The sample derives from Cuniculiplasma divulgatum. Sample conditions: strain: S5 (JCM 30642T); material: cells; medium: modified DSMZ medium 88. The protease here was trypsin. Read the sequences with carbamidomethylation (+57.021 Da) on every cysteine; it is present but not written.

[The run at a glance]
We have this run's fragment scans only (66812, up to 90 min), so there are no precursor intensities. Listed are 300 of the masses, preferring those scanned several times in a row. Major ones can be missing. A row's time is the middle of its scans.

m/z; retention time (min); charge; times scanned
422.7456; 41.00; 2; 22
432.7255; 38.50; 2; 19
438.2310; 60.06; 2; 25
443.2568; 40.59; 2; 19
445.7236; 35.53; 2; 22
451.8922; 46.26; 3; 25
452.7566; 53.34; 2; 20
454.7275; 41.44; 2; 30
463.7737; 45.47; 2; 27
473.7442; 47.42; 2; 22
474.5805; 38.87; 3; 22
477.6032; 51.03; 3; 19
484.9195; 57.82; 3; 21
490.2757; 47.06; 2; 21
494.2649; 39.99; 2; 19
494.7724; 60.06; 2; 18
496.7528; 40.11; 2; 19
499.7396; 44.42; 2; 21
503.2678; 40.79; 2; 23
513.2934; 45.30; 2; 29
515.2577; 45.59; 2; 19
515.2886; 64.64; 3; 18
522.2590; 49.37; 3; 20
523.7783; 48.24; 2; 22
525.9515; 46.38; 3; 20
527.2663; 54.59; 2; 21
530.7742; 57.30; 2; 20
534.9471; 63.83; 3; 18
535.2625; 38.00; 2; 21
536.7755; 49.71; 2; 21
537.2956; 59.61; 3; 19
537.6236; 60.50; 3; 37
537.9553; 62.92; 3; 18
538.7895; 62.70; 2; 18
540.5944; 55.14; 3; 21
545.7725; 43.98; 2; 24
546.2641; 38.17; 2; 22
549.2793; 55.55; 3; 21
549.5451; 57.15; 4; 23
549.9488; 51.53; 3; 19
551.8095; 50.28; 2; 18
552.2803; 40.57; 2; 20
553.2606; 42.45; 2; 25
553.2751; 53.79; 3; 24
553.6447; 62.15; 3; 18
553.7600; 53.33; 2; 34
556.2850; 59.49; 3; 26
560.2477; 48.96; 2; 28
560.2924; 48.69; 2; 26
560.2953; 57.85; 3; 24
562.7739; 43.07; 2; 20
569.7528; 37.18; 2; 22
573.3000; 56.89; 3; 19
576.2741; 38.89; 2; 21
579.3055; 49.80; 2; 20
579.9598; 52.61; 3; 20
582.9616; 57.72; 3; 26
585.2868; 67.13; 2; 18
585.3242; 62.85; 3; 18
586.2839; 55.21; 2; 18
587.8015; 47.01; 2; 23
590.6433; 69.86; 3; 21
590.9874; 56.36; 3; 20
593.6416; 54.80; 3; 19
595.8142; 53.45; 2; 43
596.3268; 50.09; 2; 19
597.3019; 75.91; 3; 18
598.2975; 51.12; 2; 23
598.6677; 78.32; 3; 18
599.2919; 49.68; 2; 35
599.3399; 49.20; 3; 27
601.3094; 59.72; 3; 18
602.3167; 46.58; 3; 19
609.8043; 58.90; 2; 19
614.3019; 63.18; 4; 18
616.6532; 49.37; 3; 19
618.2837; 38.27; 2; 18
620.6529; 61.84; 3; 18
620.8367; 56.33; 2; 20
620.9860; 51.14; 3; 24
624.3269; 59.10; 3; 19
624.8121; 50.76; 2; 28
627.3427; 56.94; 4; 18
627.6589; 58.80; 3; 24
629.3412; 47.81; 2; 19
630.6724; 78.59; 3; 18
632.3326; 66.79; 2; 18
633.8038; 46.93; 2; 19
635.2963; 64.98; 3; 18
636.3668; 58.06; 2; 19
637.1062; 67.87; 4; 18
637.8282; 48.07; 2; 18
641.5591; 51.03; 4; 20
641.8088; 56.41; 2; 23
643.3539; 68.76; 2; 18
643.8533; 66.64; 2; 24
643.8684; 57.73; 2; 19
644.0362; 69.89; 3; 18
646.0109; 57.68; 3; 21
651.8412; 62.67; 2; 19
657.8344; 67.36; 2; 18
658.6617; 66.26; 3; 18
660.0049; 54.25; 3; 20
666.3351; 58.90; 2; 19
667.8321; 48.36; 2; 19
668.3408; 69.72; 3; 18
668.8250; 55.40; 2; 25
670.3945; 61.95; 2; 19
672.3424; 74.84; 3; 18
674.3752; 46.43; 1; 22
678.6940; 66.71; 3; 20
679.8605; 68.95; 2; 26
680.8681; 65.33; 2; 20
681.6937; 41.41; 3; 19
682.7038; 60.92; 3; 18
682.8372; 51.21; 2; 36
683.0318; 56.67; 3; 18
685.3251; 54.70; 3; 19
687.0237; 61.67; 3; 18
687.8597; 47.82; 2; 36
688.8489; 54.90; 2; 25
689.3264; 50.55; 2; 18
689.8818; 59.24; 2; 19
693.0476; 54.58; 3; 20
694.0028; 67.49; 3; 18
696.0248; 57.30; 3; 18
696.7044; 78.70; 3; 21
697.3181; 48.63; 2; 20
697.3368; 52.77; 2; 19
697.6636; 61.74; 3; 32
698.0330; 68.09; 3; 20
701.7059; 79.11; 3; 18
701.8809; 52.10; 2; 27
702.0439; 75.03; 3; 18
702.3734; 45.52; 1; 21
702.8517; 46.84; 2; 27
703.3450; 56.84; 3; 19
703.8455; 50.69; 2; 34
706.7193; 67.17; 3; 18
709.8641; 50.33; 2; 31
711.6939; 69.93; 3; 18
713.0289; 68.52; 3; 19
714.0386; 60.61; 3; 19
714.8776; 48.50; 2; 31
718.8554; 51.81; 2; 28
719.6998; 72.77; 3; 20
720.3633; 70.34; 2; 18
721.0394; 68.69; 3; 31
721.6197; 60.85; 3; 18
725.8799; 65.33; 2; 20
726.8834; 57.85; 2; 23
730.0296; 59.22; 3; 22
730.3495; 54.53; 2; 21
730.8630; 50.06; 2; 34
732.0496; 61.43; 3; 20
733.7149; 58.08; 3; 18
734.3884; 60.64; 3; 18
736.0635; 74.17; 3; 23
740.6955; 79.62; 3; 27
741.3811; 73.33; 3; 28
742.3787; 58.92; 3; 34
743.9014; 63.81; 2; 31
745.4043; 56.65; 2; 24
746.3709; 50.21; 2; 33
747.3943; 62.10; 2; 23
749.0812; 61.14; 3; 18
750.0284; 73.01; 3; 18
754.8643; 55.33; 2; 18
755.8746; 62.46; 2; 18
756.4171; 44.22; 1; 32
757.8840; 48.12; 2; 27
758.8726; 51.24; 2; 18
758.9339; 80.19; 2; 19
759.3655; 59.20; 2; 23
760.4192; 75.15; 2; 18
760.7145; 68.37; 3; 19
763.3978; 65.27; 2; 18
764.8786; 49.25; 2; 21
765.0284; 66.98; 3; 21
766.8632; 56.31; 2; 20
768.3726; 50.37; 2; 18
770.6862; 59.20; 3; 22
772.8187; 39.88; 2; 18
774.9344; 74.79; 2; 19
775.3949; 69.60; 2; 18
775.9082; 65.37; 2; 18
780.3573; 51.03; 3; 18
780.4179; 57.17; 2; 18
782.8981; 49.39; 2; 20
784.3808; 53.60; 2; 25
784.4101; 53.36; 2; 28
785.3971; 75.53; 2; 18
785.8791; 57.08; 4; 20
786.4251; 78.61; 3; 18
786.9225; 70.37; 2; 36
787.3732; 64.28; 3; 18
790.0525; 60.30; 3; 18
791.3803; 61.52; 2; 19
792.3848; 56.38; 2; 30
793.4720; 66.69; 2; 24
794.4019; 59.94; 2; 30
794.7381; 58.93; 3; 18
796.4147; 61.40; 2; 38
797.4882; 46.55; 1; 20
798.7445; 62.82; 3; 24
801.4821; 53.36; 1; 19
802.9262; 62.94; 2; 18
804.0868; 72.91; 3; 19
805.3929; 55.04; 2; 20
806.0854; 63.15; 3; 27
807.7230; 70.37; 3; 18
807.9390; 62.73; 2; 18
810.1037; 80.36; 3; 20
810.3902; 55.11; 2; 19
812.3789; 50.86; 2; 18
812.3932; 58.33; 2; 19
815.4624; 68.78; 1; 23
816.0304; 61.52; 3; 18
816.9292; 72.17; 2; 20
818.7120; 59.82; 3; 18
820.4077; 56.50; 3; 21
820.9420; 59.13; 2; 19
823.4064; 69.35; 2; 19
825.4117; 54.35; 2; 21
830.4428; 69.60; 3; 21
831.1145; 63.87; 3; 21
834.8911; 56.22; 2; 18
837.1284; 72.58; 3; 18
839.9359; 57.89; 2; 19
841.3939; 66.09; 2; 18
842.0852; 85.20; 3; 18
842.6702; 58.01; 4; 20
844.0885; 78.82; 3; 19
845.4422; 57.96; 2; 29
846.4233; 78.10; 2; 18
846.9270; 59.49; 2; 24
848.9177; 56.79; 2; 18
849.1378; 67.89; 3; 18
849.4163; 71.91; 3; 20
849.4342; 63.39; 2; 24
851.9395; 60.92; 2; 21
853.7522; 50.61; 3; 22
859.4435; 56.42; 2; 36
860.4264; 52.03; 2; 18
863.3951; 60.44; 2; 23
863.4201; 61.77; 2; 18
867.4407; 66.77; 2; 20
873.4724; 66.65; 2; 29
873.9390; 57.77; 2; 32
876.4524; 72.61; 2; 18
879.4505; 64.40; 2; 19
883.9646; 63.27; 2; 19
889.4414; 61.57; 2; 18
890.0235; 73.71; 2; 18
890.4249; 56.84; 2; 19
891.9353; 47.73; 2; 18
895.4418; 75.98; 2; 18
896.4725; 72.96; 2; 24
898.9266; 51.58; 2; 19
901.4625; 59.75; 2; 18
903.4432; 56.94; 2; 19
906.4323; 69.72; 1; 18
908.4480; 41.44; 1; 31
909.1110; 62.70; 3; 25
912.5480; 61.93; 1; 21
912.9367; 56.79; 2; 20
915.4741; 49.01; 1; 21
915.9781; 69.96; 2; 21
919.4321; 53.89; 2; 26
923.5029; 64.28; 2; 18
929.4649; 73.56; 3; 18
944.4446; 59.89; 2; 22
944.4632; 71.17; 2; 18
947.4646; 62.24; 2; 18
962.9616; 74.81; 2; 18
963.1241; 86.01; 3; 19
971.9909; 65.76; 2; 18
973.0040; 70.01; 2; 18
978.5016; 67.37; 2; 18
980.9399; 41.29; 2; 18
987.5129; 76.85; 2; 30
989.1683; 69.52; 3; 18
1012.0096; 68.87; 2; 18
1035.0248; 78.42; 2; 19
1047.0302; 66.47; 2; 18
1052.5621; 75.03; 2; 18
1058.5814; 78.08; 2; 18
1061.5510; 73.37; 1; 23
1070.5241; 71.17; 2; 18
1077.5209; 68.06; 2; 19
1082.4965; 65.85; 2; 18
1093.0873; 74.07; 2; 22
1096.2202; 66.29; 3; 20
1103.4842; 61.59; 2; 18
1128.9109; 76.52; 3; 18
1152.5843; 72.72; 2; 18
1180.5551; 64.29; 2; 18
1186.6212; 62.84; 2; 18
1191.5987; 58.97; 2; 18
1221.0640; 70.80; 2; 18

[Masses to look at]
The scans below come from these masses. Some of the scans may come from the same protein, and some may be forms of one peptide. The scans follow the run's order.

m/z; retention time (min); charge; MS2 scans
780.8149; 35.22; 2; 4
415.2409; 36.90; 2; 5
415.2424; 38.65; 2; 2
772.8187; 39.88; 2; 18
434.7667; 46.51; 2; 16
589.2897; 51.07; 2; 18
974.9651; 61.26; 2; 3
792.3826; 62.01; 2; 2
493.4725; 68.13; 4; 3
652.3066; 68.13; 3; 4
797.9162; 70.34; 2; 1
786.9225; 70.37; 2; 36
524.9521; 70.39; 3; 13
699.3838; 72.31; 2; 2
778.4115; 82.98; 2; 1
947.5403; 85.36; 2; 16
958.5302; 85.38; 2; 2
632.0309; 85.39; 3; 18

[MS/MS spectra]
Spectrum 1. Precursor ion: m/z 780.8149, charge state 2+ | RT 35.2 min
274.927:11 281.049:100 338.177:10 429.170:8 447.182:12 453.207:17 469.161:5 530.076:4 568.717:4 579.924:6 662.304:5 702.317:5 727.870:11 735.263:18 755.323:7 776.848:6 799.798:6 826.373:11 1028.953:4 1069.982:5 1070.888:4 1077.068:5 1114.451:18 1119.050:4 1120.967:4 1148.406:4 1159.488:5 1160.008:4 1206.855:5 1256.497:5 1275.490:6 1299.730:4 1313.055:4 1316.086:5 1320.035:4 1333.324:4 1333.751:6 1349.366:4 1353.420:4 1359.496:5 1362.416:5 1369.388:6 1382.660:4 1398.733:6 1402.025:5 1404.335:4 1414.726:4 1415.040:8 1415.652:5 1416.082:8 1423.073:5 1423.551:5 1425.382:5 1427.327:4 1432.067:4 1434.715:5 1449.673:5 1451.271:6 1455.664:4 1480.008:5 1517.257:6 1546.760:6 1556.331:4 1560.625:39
Annotation: b6-H2O at 429.170 | b6 at 447.182 | y8 at 735.263 | b10 at 755.323 | b11 at 826.373 | y13 at 1114.451 | precursor at 1560.625
Best hit: GSGSASPPGGAPGGM[+15.9949]GGED
Confidence in the match: 0.55
Other possibilities: GSGSASPPGGAP[+15.9949]GGMGGED (0.05); something unlisted (0.40)
These differ only in where the modification sits.

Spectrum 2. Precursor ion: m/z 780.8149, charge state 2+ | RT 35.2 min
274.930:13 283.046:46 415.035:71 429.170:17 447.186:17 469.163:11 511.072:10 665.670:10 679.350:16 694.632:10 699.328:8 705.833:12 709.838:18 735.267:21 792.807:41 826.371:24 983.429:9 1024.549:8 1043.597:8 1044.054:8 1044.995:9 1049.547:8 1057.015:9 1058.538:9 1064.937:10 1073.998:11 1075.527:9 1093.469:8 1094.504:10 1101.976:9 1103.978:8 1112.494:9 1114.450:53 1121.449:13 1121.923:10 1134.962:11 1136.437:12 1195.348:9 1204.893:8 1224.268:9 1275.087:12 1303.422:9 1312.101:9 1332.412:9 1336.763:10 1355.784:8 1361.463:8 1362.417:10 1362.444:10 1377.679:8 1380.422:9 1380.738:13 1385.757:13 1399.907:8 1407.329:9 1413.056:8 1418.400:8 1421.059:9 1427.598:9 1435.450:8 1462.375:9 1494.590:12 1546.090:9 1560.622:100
Annotation: b6-H2O at 429.170 | b6 at 447.186 | y8 at 735.267 | b11 at 826.371 | y13 at 1114.450 | b18 at 1427.598 | precursor at 1560.622
Best hit: GSGSASPPGGAPGGM[+15.9949]GGED
Confidence in the match: 0.55
Other possibilities: GSGSASPPGGAP[+15.9949]GGMGGED (0.05); something unlisted (0.40)
These differ only in where the modification sits.

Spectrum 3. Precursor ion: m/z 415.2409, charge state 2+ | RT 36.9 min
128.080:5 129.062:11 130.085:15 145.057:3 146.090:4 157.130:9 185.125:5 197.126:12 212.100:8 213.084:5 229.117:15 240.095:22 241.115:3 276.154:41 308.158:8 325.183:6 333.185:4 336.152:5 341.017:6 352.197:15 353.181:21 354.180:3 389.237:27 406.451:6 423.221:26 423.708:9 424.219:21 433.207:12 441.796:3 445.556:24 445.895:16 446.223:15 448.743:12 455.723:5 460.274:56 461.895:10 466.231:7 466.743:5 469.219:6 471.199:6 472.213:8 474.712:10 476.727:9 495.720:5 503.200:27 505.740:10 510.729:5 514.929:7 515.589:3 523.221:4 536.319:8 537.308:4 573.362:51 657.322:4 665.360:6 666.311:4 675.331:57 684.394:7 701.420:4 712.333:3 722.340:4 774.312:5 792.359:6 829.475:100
Annotation: y1-NH3 at 130.085 | b2-NH3 at 240.095 | y2 at 276.154 | b3-H2O at 352.197 | b3-NH3 at 353.181 | y3 at 389.237 | b4-NH3 at 424.219 | y4 at 460.274 | b5-H2O at 536.319 | y5 at 573.362 | b6-H2O at 665.360 | y6-NH3 at 684.394 | y6 at 701.420 | precursor at 829.475
Best hit: QQLAIEK
Confidence in the match: 0.98

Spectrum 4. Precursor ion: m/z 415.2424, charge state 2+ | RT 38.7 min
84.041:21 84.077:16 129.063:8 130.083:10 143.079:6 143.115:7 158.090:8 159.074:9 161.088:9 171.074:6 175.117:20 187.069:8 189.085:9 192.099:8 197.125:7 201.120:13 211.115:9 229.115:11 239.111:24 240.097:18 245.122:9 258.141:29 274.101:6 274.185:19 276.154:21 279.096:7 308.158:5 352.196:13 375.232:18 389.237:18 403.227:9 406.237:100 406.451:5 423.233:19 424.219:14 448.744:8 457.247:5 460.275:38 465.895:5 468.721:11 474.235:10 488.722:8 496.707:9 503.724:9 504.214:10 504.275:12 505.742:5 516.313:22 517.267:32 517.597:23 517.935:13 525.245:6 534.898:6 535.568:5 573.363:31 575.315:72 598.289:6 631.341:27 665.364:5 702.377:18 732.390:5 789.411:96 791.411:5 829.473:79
The same precursor as scan 3, but 2 min later. Shared peaks include that scan's y2, y3, y4 and y5.
Annotation: b2-H2O at 239.111 | b2-NH3 at 240.097 | y2-H2O at 258.141 | y2 at 276.154 | b3-H2O at 352.196 | y3 at 389.237 | precursor-H2O++ at 406.237 | b4-H2O at 423.233 | b4-NH3 at 424.219 | y4 at 460.275 | y5 at 573.363 | b6-H2O at 665.364 | precursor at 829.473
Best hit: QQLAIEK
Confidence in the match: 0.80
Other possibilities: something unlisted (0.20)

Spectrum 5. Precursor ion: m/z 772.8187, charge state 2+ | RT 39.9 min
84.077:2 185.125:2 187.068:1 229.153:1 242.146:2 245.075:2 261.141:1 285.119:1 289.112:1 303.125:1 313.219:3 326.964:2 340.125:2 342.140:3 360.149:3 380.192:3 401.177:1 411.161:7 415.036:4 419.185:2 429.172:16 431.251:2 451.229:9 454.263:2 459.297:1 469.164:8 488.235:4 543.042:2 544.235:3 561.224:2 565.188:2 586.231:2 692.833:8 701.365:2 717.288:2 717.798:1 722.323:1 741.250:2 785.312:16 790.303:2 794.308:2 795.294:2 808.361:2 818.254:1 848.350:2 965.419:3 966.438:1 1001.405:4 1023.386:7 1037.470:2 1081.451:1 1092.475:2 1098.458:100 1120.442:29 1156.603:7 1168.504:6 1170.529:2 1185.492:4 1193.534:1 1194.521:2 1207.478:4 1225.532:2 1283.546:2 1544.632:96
Annotation: y2-H2O at 245.075 | b4 at 289.112 | b5-H2O at 342.140 | b5 at 360.149 | int PPGGA at 380.192 | b6-H2O at 429.172 | b7 at 544.235 | y6 at 565.188 | y9 at 790.303 | b11-H2O at 808.361 | y12 at 1001.405 | b14 at 1037.470 | y13 at 1098.458 | b15 at 1168.504 | y14 at 1185.492 | b16 at 1225.532 | precursor at 1544.632
Best hit: GSGSASPPGGAPGGMGGED
Confidence in the match: 0.99

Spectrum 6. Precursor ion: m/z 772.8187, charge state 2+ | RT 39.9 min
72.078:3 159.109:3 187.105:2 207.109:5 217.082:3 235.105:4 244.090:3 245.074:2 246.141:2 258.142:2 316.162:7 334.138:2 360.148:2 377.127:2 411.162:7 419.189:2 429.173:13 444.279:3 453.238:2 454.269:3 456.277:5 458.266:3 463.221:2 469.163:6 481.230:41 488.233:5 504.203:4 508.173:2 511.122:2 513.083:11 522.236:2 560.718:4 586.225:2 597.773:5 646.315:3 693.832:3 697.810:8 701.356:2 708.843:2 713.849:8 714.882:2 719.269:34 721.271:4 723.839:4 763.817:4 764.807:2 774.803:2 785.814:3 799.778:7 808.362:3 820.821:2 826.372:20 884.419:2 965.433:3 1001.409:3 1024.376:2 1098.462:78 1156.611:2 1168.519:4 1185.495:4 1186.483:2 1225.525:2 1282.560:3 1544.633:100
The same precursor as scan 5 and at about the same time. The peaks in common include that scan's b5, b15, b16, y12, y13 and y14.
Annotation: y2-H2O at 245.074 | b5 at 360.148 | y4 at 377.127 | b6-H2O at 429.173 | y5 at 508.173 | y8 at 719.269 | precursor-H2O++ at 763.817 | b11-H2O at 808.362 | b11 at 826.372 | y12 at 1001.409 | y13 at 1098.462 | b15 at 1168.519 | y14 at 1185.495 | b16 at 1225.525 | b17 at 1282.560 | precursor at 1544.633
Best hit: GSGSASPPGGAPGGMGGED
Confidence in the match: 0.90

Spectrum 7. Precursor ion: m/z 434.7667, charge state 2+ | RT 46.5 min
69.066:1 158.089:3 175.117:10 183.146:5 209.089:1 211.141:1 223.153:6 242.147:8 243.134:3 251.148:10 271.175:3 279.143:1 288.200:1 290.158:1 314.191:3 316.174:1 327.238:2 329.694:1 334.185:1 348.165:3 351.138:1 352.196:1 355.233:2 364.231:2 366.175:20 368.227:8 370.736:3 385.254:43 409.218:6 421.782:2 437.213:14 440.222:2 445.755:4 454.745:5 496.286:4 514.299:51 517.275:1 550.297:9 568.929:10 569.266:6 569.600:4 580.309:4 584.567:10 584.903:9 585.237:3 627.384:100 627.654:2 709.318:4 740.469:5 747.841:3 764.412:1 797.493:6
Annotation: y1 at 175.117 | b3 at 242.147 | int IE at 243.134 | y2-NH3 at 271.175 | y2 at 288.200 | y5++ at 314.191 | a4 at 327.238 | b4 at 355.233 | y3-NH3 at 368.227 | y6++ at 370.736 | y3 at 385.254 | y4-H2O at 496.286 | y4 at 514.299 | y5 at 627.384 | y6 at 740.469 | y7 at 797.493
Best hit: AGIIEPIR
Confidence in the match: 0.99

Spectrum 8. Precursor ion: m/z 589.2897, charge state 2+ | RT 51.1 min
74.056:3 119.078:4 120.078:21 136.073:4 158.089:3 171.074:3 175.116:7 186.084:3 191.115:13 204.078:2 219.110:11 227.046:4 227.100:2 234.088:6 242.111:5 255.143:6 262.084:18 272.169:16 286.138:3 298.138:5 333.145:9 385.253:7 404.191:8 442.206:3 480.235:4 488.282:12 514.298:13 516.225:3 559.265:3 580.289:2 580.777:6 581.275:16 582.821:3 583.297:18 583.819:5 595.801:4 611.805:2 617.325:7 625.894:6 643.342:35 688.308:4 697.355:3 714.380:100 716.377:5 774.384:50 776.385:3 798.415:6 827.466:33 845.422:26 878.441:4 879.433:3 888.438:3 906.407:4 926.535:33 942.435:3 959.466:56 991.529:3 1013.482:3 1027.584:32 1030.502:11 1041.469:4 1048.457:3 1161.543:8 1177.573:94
Annotation: y1-NH3 at 158.089 | y1 at 175.116 | a2 at 191.115 | b2 at 219.110 | y2-NH3 at 255.143 | y2 at 272.169 | y3 at 385.253 | b4 at 404.191 | y8++ at 480.235 | y4 at 514.298 | precursor-H2O++ at 580.289 | precursor-NH3++ at 580.777 | y5 at 643.342 | y6 at 774.384 | y7 at 845.422 | b8 at 906.407 | y8-NH3 at 942.435 | y8 at 959.466 | y9-NH3 at 1013.482 | y9 at 1030.502 | precursor at 1177.573
Best hit: FANAMEEIPR
Confidence in the match: 0.99

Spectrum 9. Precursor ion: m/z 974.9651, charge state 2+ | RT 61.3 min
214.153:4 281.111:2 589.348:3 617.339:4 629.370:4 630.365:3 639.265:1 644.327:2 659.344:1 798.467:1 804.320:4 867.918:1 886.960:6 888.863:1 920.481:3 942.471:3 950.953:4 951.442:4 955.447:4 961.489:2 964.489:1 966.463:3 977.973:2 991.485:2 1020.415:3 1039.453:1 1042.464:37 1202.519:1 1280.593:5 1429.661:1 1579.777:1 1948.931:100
Annotation: y5 at 639.265 | precursor-NH3++ at 966.463 | y9 at 1039.453 | y10 at 1202.519 | y12 at 1429.661 | precursor at 1948.931
Best hit: VSYGLNLYTGEIEDM[+15.9949]TK
Confidence in the match: 0.90

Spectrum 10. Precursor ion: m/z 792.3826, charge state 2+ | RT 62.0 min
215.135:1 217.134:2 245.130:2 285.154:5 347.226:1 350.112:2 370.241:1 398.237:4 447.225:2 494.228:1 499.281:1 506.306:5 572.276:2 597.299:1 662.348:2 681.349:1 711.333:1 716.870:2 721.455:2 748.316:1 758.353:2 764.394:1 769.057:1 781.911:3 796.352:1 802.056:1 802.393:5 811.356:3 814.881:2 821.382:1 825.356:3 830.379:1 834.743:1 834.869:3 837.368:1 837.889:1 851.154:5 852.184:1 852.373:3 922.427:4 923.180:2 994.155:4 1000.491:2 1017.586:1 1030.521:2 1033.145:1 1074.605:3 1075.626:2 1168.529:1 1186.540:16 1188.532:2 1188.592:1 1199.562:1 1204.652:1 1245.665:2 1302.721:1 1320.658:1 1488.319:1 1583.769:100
Annotation: b3 at 285.154 | a4 at 370.241 | b4 at 398.237 | y4 at 494.228 | b6 at 662.348 | y8 at 922.427 | y10-H2O at 1168.529 | y10 at 1186.540 | b11-NH3 at 1188.532 | precursor at 1583.769
Best hit: GLNLYTGEIEDMTK
Confidence in the match: 0.60
Other possibilities: something unlisted (0.40)

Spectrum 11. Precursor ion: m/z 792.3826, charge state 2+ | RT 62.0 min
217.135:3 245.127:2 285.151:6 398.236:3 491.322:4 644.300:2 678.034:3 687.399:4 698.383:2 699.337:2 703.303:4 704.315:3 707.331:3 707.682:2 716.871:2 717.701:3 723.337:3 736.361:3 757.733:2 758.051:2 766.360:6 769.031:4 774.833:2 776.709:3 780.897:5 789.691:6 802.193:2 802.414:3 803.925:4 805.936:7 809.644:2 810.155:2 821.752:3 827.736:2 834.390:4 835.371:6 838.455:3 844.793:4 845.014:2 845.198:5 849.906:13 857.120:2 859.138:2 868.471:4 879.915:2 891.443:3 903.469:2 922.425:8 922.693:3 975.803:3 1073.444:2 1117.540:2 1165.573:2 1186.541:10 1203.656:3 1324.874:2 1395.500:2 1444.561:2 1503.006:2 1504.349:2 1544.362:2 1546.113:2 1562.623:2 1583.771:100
Annotation: b3 at 285.151 | b4 at 398.236 | y12++ at 707.331 | y6 at 736.361 | y8 at 922.425 | y10 at 1186.541 | precursor at 1583.771
Best hit: GLNLYTGEIEDMTK
Confidence in the match: 0.45
Other possibilities: something unlisted (0.55)

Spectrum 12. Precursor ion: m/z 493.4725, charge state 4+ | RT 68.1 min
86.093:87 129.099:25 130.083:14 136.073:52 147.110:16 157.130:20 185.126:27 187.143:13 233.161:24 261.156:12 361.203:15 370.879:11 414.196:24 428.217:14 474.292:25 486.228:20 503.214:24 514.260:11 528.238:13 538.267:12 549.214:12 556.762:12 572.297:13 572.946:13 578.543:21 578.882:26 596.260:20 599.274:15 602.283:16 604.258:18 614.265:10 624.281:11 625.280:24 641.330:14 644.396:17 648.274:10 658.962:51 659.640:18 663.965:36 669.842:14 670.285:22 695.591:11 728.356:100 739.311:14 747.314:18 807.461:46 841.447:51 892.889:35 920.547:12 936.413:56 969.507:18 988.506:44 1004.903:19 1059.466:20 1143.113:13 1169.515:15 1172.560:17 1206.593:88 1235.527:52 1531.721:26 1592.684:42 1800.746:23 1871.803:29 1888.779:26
Annotation: no ion series assigned
Best hit: not identified

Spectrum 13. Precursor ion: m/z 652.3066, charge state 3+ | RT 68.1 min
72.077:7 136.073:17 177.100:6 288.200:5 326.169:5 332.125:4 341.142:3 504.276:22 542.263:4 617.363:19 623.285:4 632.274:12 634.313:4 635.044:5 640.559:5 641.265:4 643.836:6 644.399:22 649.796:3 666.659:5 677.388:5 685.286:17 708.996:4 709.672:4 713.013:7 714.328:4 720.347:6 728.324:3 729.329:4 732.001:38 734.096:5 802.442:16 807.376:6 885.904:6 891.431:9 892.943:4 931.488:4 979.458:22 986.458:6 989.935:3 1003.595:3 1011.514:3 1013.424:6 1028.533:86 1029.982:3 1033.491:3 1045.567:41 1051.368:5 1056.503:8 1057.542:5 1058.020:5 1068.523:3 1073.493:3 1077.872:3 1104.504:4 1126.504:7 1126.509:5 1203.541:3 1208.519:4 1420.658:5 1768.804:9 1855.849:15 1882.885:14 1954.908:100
Annotation: immonium Y at 136.073 | b6 at 634.313 | b9 at 1011.514 | b10 at 1068.523 | y10 at 1208.519 | y15 at 1768.804 | y16 at 1855.849 | precursor at 1954.908
Best hit: VSYGLNLYTGEIEDMTK and a sodium ion in place of a proton (+21.982 Da), position not fixed by the fragments
Confidence in the match: 0.30
Other possibilities: something unlisted (0.70)

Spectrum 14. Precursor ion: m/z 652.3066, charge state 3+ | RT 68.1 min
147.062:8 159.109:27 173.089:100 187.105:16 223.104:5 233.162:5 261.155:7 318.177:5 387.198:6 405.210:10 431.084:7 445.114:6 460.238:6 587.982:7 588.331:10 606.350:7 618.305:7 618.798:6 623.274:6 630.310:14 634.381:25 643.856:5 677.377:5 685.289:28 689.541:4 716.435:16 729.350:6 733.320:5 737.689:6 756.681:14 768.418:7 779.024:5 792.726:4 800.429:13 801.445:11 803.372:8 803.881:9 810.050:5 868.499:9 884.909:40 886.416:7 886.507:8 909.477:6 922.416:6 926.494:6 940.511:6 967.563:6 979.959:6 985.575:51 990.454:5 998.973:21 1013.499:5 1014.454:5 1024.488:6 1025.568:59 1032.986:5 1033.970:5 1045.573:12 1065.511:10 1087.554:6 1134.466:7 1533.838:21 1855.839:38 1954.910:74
Annotation: no ion series assigned
Best hit: unidentified

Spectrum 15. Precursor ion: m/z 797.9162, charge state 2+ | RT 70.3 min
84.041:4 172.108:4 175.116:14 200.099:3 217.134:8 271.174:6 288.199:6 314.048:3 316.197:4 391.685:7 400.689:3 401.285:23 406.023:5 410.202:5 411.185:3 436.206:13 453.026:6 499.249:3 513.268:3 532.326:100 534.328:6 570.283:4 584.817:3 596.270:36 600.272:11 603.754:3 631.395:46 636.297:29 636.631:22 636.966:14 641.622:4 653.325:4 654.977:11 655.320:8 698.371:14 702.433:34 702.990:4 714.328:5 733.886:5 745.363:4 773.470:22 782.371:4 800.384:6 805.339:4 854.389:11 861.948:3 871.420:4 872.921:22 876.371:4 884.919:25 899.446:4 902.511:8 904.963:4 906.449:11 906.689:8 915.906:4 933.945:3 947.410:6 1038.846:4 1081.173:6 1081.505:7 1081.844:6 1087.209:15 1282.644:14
Annotation: a2 at 172.108 | y1 at 175.116 | y2-NH3 at 271.174 | y2 at 288.199 | y3 at 401.285 | b4-H2O at 410.202 | b4-NH3 at 411.185 | b5 at 499.249 | y9++ at 513.268 | y4 at 532.326 | b6 at 570.283 | y5 at 631.395 | b7-H2O at 653.325 | y13++ at 698.371 | y6 at 702.433 | y14++ at 733.886 | y7 at 773.470 | b8-NH3 at 805.339 | b9-NH3 at 876.371 | b10-NH3 at 947.410 | y12 at 1282.644
Best hit: QAIDAATEAAVMILR and a sodium ion in place of a proton (+21.982 Da), position not fixed by the fragments
Confidence in the match: 0.90

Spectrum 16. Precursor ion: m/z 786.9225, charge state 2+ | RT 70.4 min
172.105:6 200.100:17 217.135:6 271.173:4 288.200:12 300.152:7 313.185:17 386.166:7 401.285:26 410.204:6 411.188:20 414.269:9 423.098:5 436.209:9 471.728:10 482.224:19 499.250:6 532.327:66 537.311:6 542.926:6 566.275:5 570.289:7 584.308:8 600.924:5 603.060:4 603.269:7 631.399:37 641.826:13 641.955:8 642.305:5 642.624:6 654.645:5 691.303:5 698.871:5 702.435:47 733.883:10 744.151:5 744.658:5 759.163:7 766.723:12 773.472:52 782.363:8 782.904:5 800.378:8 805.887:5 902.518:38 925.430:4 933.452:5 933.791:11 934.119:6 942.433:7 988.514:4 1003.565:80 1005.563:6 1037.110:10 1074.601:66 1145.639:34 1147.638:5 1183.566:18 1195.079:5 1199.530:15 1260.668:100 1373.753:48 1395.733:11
Against scan 15, the neutral mass is about 21.99 Da lighter. The peaks in common include that scan's b5, b6, y2, y3, y4, y5, y6 and y7. Shifted by that mass: that scan's y12 to 1260.668.
Annotation: a2 at 172.105 | b2 at 200.100 | y2-NH3 at 271.173 | y2 at 288.200 | b3 at 313.185 | y3 at 401.285 | b4-H2O at 410.204 | b4-NH3 at 411.188 | b5-NH3 at 482.224 | b5 at 499.250 | y4 at 532.327 | b6 at 570.289 | y5 at 631.399 | y6 at 702.435 | y7 at 773.472 | b8-H2O at 782.363 | b8 at 800.378 | y8 at 902.518 | b10-NH3 at 925.430 | y9 at 1003.565 | y10 at 1074.601 | y11 at 1145.639 | y12 at 1260.668 | y13 at 1373.753
Best hit: QAIDAATEAAVMILR
Confidence in the match: 0.99

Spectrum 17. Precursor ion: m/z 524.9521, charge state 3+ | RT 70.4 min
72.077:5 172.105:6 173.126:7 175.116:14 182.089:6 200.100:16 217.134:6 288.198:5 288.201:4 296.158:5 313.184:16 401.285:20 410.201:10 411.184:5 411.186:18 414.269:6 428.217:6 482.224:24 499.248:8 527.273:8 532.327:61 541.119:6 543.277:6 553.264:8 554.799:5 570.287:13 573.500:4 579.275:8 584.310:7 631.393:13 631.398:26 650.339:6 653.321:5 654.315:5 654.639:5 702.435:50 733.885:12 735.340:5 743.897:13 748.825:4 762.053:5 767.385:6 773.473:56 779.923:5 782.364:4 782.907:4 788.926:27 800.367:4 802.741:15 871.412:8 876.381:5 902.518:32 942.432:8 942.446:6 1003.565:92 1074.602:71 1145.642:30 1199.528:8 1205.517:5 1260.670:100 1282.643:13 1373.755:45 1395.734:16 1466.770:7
The same neutral mass as scan 16, at another charge and at about the same time. The peaks in common include scan 16's y6, y7, y8, y9, y10, y11, y12 and y13.
Annotation: a2 at 172.105 | y1 at 175.116 | b2 at 200.100 | y2 at 288.201 | b3-NH3 at 296.158 | b3 at 313.184 | y3 at 401.285 | b4-H2O at 410.201 | b4-NH3 at 411.186 | b4 at 428.217 | b5-NH3 at 482.224 | b5 at 499.248 | y4 at 532.327 | b6-NH3 at 553.264 | b6 at 570.287 | y5 at 631.398 | b7-H2O at 653.321 | b7-NH3 at 654.315 | y6 at 702.435 | y7 at 773.473 | b8-H2O at 782.364 | b8 at 800.367 | b9 at 871.412 | y8 at 902.518 | b10 at 942.446 | y9 at 1003.565 | y10 at 1074.602 | y11 at 1145.642 | y12 at 1260.670 | y13 at 1373.755
Best hit: QAIDAATEAAVMILR
Confidence in the match: 0.99

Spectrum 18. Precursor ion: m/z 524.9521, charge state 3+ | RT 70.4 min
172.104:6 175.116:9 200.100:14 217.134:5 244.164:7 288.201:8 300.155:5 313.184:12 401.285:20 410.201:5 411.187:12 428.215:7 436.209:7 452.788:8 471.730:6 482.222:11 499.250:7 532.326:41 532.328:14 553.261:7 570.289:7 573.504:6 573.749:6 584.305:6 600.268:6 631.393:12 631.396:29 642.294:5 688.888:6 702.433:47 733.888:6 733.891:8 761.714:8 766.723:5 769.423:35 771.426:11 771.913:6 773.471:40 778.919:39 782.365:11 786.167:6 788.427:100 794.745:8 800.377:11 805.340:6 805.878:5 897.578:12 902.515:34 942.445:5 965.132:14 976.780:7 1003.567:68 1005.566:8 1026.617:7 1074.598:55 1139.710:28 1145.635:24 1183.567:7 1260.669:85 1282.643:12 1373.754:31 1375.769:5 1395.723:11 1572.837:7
Same precursor as scan 17 and at about the same time. The peaks in common include scan 17's y6, y7, y8, y9, y10, y11, y12 and y13.
Annotation: y1 at 175.116 | b2 at 200.100 | y2 at 288.201 | int AID at 300.155 | b3 at 313.184 | y3 at 401.285 | b4-H2O at 410.201 | b4-NH3 at 411.187 | b4 at 428.215 | b5-NH3 at 482.222 | b5 at 499.250 | y4 at 532.328 | b6-NH3 at 553.261 | b6 at 570.289 | y5 at 631.396 | y6 at 702.433 | y7 at 773.471 | b8-H2O at 782.365 | b8 at 800.377 | y8 at 902.515 | b10 at 942.445 | y9 at 1003.567 | y10 at 1074.598 | y11 at 1145.635 | y12 at 1260.669 | y13 at 1373.754 | precursor at 1572.837
Best hit: QAIDAATEAAVMILR
Confidence in the match: 0.99

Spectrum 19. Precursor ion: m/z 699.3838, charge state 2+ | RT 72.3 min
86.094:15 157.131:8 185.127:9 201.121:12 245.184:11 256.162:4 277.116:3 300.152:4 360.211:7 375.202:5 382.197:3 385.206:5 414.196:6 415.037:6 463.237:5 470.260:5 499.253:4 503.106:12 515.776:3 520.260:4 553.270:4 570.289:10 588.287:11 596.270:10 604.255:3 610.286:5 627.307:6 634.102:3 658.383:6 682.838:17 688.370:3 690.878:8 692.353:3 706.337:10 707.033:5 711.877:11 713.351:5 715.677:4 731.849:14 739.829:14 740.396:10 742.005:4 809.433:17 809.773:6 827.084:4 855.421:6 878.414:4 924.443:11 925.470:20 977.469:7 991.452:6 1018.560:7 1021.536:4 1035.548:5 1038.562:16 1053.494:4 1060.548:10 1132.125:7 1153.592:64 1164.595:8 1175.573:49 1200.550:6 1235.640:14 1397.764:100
Annotation: immonium L/I at 86.094 | a2 at 157.131 | b2 at 185.127 | y2 at 245.184 | b3 at 256.162 | int AID at 300.152 | y3 at 360.211 | b4 at 385.206 | int NAID at 414.196 | b5 at 499.253 | b6-NH3 at 553.270 | b6 at 570.289 | b7-NH3 at 610.286 | b7 at 627.307 | y6 at 658.383 | precursor-NH3++ at 690.878 | b8 at 740.396 | b10 at 925.470 | b11-NH3 at 1021.536 | b11 at 1038.562 | b12 at 1153.592 | precursor at 1397.764
Best hit: ALAENAGINAIDIL
Confidence in the match: 0.99

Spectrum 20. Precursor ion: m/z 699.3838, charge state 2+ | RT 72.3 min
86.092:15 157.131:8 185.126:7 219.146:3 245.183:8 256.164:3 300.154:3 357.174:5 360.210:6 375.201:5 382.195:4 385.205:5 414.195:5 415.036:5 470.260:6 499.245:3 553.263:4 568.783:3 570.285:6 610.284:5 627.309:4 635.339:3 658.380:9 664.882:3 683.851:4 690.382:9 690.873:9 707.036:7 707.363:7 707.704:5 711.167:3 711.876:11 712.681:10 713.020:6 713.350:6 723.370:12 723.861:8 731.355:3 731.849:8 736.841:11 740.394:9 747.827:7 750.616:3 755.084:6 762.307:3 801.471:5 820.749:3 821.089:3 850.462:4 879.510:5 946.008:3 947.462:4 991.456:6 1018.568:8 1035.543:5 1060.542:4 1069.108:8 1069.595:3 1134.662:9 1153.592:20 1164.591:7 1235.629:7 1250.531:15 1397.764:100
Same precursor as scan 19 and at about the same time. Recurring here: that scan's b5, b6, b7, b8, b12, y2, y3 and y6.
Annotation: a2 at 157.131 | b2 at 185.126 | y2 at 245.183 | b3 at 256.164 | int AID at 300.154 | y3 at 360.210 | b4 at 385.205 | int NAID at 414.195 | b5 at 499.245 | b6-NH3 at 553.263 | b6 at 570.285 | b7-NH3 at 610.284 | b7 at 627.309 | y6 at 658.380 | precursor-H2O++ at 690.382 | precursor-NH3++ at 690.873 | b8-NH3 at 723.370 | b8 at 740.394 | b12 at 1153.592
Best hit: ALAENAGINAIDIL
Confidence in the match: 0.99

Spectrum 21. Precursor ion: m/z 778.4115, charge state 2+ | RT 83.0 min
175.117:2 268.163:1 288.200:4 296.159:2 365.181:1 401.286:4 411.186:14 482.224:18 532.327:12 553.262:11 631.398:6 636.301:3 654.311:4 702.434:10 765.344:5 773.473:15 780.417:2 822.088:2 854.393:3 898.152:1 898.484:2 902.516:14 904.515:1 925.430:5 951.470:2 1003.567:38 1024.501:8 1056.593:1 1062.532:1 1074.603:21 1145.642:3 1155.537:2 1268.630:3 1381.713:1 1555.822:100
Compared with scan 16, the neutral mass is about 17.02 Da lighter. The peaks in common include scan 16's y4, y5, y6, y7, y8, y9, y10 and y11. Moved by the same mass: that scan's b3 to 296.159, b5 to 482.224, b6 to 553.262.
Annotation: y1 at 175.117 | a3 at 268.163 | y2 at 288.200 | b3 at 296.159 | y3 at 401.286 | b4 at 411.186 | b5 at 482.224 | y4 at 532.327 | b6 at 553.262 | y5 at 631.398 | b7-H2O at 636.301 | b7 at 654.311 | y6 at 702.434 | b8-H2O at 765.344 | y7 at 773.473 | b9 at 854.393 | y8 at 902.516 | b10 at 925.430 | y9 at 1003.567 | b11 at 1024.501 | y10-H2O at 1056.593 | y10 at 1074.603 | y11 at 1145.642 | b12 at 1155.537 | b13 at 1268.630 | b14 at 1381.713 | precursor at 1555.822
Best hit: [-17.0265]-QAIDAATEAAVMILR
Confidence in the match: 0.99

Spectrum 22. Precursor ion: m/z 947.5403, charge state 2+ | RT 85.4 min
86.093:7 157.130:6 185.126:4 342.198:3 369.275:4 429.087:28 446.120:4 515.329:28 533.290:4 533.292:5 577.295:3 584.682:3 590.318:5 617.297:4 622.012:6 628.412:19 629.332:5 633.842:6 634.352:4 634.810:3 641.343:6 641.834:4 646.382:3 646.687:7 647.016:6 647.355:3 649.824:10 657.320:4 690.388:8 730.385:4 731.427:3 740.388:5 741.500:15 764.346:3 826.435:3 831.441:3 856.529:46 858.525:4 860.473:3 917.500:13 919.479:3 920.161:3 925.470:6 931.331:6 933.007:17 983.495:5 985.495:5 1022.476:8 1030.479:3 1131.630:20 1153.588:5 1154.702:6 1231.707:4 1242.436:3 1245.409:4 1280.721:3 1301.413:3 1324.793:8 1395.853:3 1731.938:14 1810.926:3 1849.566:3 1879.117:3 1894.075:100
Compared with scan 19, this peptide measures about 496.31 Da heavier. The peaks in common include scan 19's b2, b8, b10 and b12. Moved by the same mass: that scan's y2 to 741.500 (y6 here), y3 to 856.529 (y7 here), y6 to 1154.702 (y10 here).
Annotation: b2 at 185.126 | y4 at 515.329 | y5 at 628.412 | b8 at 740.388 | y6 at 741.500 | y7 at 856.529 | b10 at 925.470 | b12 at 1153.588 | y10 at 1154.702 | y12 at 1324.793 | y13 at 1395.853 | precursor at 1894.075
Best hit: ALAENAGINAIDILINLR
Confidence in the match: 0.99

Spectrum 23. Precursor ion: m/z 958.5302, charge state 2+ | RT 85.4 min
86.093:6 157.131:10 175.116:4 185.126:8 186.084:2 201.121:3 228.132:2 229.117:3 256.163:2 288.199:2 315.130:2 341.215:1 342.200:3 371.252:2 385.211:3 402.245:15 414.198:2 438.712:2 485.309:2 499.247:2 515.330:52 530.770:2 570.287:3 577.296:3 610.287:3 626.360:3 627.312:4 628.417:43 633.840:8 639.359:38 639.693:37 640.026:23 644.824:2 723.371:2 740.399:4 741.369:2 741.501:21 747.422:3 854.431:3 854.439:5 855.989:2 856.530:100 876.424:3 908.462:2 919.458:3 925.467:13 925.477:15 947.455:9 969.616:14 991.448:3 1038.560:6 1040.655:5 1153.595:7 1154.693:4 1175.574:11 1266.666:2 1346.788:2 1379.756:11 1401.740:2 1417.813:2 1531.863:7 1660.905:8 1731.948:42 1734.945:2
Annotation: no ion series assigned
Best hit: no reliable match

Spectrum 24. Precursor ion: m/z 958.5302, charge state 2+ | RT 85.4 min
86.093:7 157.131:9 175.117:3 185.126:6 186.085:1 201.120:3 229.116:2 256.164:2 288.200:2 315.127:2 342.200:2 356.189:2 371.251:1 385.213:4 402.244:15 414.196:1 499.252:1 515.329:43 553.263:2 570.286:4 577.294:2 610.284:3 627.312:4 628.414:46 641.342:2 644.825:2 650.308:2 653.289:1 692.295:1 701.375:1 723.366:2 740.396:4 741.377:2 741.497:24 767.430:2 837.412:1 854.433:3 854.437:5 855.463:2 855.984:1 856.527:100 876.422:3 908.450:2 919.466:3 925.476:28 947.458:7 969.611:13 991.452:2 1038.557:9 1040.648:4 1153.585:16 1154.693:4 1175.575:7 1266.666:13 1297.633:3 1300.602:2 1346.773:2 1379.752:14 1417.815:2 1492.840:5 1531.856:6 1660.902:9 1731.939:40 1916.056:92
Annotation: no ion series assigned
Best hit: no reliable match

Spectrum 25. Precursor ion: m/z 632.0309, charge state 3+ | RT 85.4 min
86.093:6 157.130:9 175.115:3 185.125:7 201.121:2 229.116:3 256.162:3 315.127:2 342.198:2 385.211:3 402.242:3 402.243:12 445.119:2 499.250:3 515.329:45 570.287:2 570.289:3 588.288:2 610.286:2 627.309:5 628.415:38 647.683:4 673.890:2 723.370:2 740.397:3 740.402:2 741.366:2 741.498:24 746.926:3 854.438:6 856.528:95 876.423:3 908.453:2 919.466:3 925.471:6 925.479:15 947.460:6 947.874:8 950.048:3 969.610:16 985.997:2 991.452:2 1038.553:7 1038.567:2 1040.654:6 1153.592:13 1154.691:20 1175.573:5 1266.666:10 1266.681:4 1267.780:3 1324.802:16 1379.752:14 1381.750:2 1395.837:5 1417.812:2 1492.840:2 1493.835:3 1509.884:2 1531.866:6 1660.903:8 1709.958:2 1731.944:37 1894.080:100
The same neutral mass as scan 22, at another charge and at about the same time. Shared peaks include that scan's b12, y4, y5, y6, y7, y10, y12 and y13.
Annotation: a2 at 157.130 | b2 at 185.125 | int ID at 229.116 | b3 at 256.162 | b4 at 385.211 | y3 at 402.243 | b5 at 499.250 | y4 at 515.329 | b6 at 570.289 | b7-NH3 at 610.286 | b7 at 627.309 | y5 at 628.415 | b8-NH3 at 723.370 | b8 at 740.397 | y6 at 741.498 | y14-NH3++ at 746.926 | b9 at 854.438 | y7 at 856.528 | b10-NH3 at 908.453 | b10 at 925.471 | y8 at 969.610 | b11 at 1038.553 | y9 at 1040.654 | b12 at 1153.592 | y10 at 1154.691 | b13 at 1266.666 | y11 at 1267.780 | y12 at 1324.802 | b14 at 1379.752 | y13 at 1395.837 | b15 at 1492.840 | b15 isotope at 1493.835 | y14 at 1509.884 | y16 at 1709.958 | precursor at 1894.080
Best hit: ALAENAGINAIDILINLR
Confidence in the match: 0.99

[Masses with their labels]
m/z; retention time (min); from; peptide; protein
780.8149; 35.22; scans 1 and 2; GSGSASPPGGAPGGM[+15.9949]GGED (uncertain); Thermosome subunit beta (A0A1N5T5J7), if the peptide is right
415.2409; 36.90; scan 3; QQLAIEK; Thermosome subunit beta (A0A1N5T5J7)
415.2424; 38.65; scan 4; QQLAIEK (uncertain); Thermosome subunit beta (A0A1N5T5J7), if the peptide is right
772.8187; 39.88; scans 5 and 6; GSGSASPPGGAPGGMGGED; Thermosome subunit beta (A0A1N5T5J7)
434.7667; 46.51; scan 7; AGIIEPIR; Thermosome subunit beta (A0A1N5T5J7)
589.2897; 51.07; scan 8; FANAMEEIPR; Thermosome subunit beta (A0A1N5T5J7)
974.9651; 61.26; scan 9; VSYGLNLYTGEIEDM[+15.9949]TK; Thermosome subunit beta (A0A1N5T5J7)
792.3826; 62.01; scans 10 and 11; GLNLYTGEIEDMTK (uncertain); Thermosome subunit beta (A0A1N5T5J7), if the peptide is right
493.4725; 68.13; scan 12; unlabelled; -
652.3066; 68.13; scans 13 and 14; VSYGLNLYTGEIEDMTK + a sodium ion in place of a proton (+21.982 Da) (site open) (only a guess); Thermosome subunit beta (A0A1N5T5J7), if the peptide is right
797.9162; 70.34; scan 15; QAIDAATEAAVMILR, carrying a sodium ion in place of a proton (+21.982 Da) at an undetermined site; Thermosome subunit beta (A0A1N5T5J7)
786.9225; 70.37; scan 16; QAIDAATEAAVMILR; Thermosome subunit beta (A0A1N5T5J7)
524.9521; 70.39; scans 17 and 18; QAIDAATEAAVMILR; Thermosome subunit beta (A0A1N5T5J7)
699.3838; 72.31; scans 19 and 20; ALAENAGINAIDIL; Thermosome subunit beta (A0A1N5T5J7)
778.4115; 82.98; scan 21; [-17.0265]-QAIDAATEAAVMILR; Thermosome subunit beta (A0A1N5T5J7)
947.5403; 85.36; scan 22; ALAENAGINAIDILINLR; Thermosome subunit beta (A0A1N5T5J7)
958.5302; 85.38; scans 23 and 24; unlabelled; -
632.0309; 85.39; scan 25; ALAENAGINAIDILINLR; Thermosome subunit beta (A0A1N5T5J7)

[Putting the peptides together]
- Scans 3, 5, 6, 7, 8, 9, 15, 16, 17, 18, 19, 20, 21, 22 and 25: 8 peptides of Thermosome subunit beta (CSP5_0468, A0A1N5T5J7). These scans cover residues 431-465, 473-497, 501-515 and 524-542 of its 542 residues. Scans 1, 2, 4, 10, 11 and 13 may belong here too.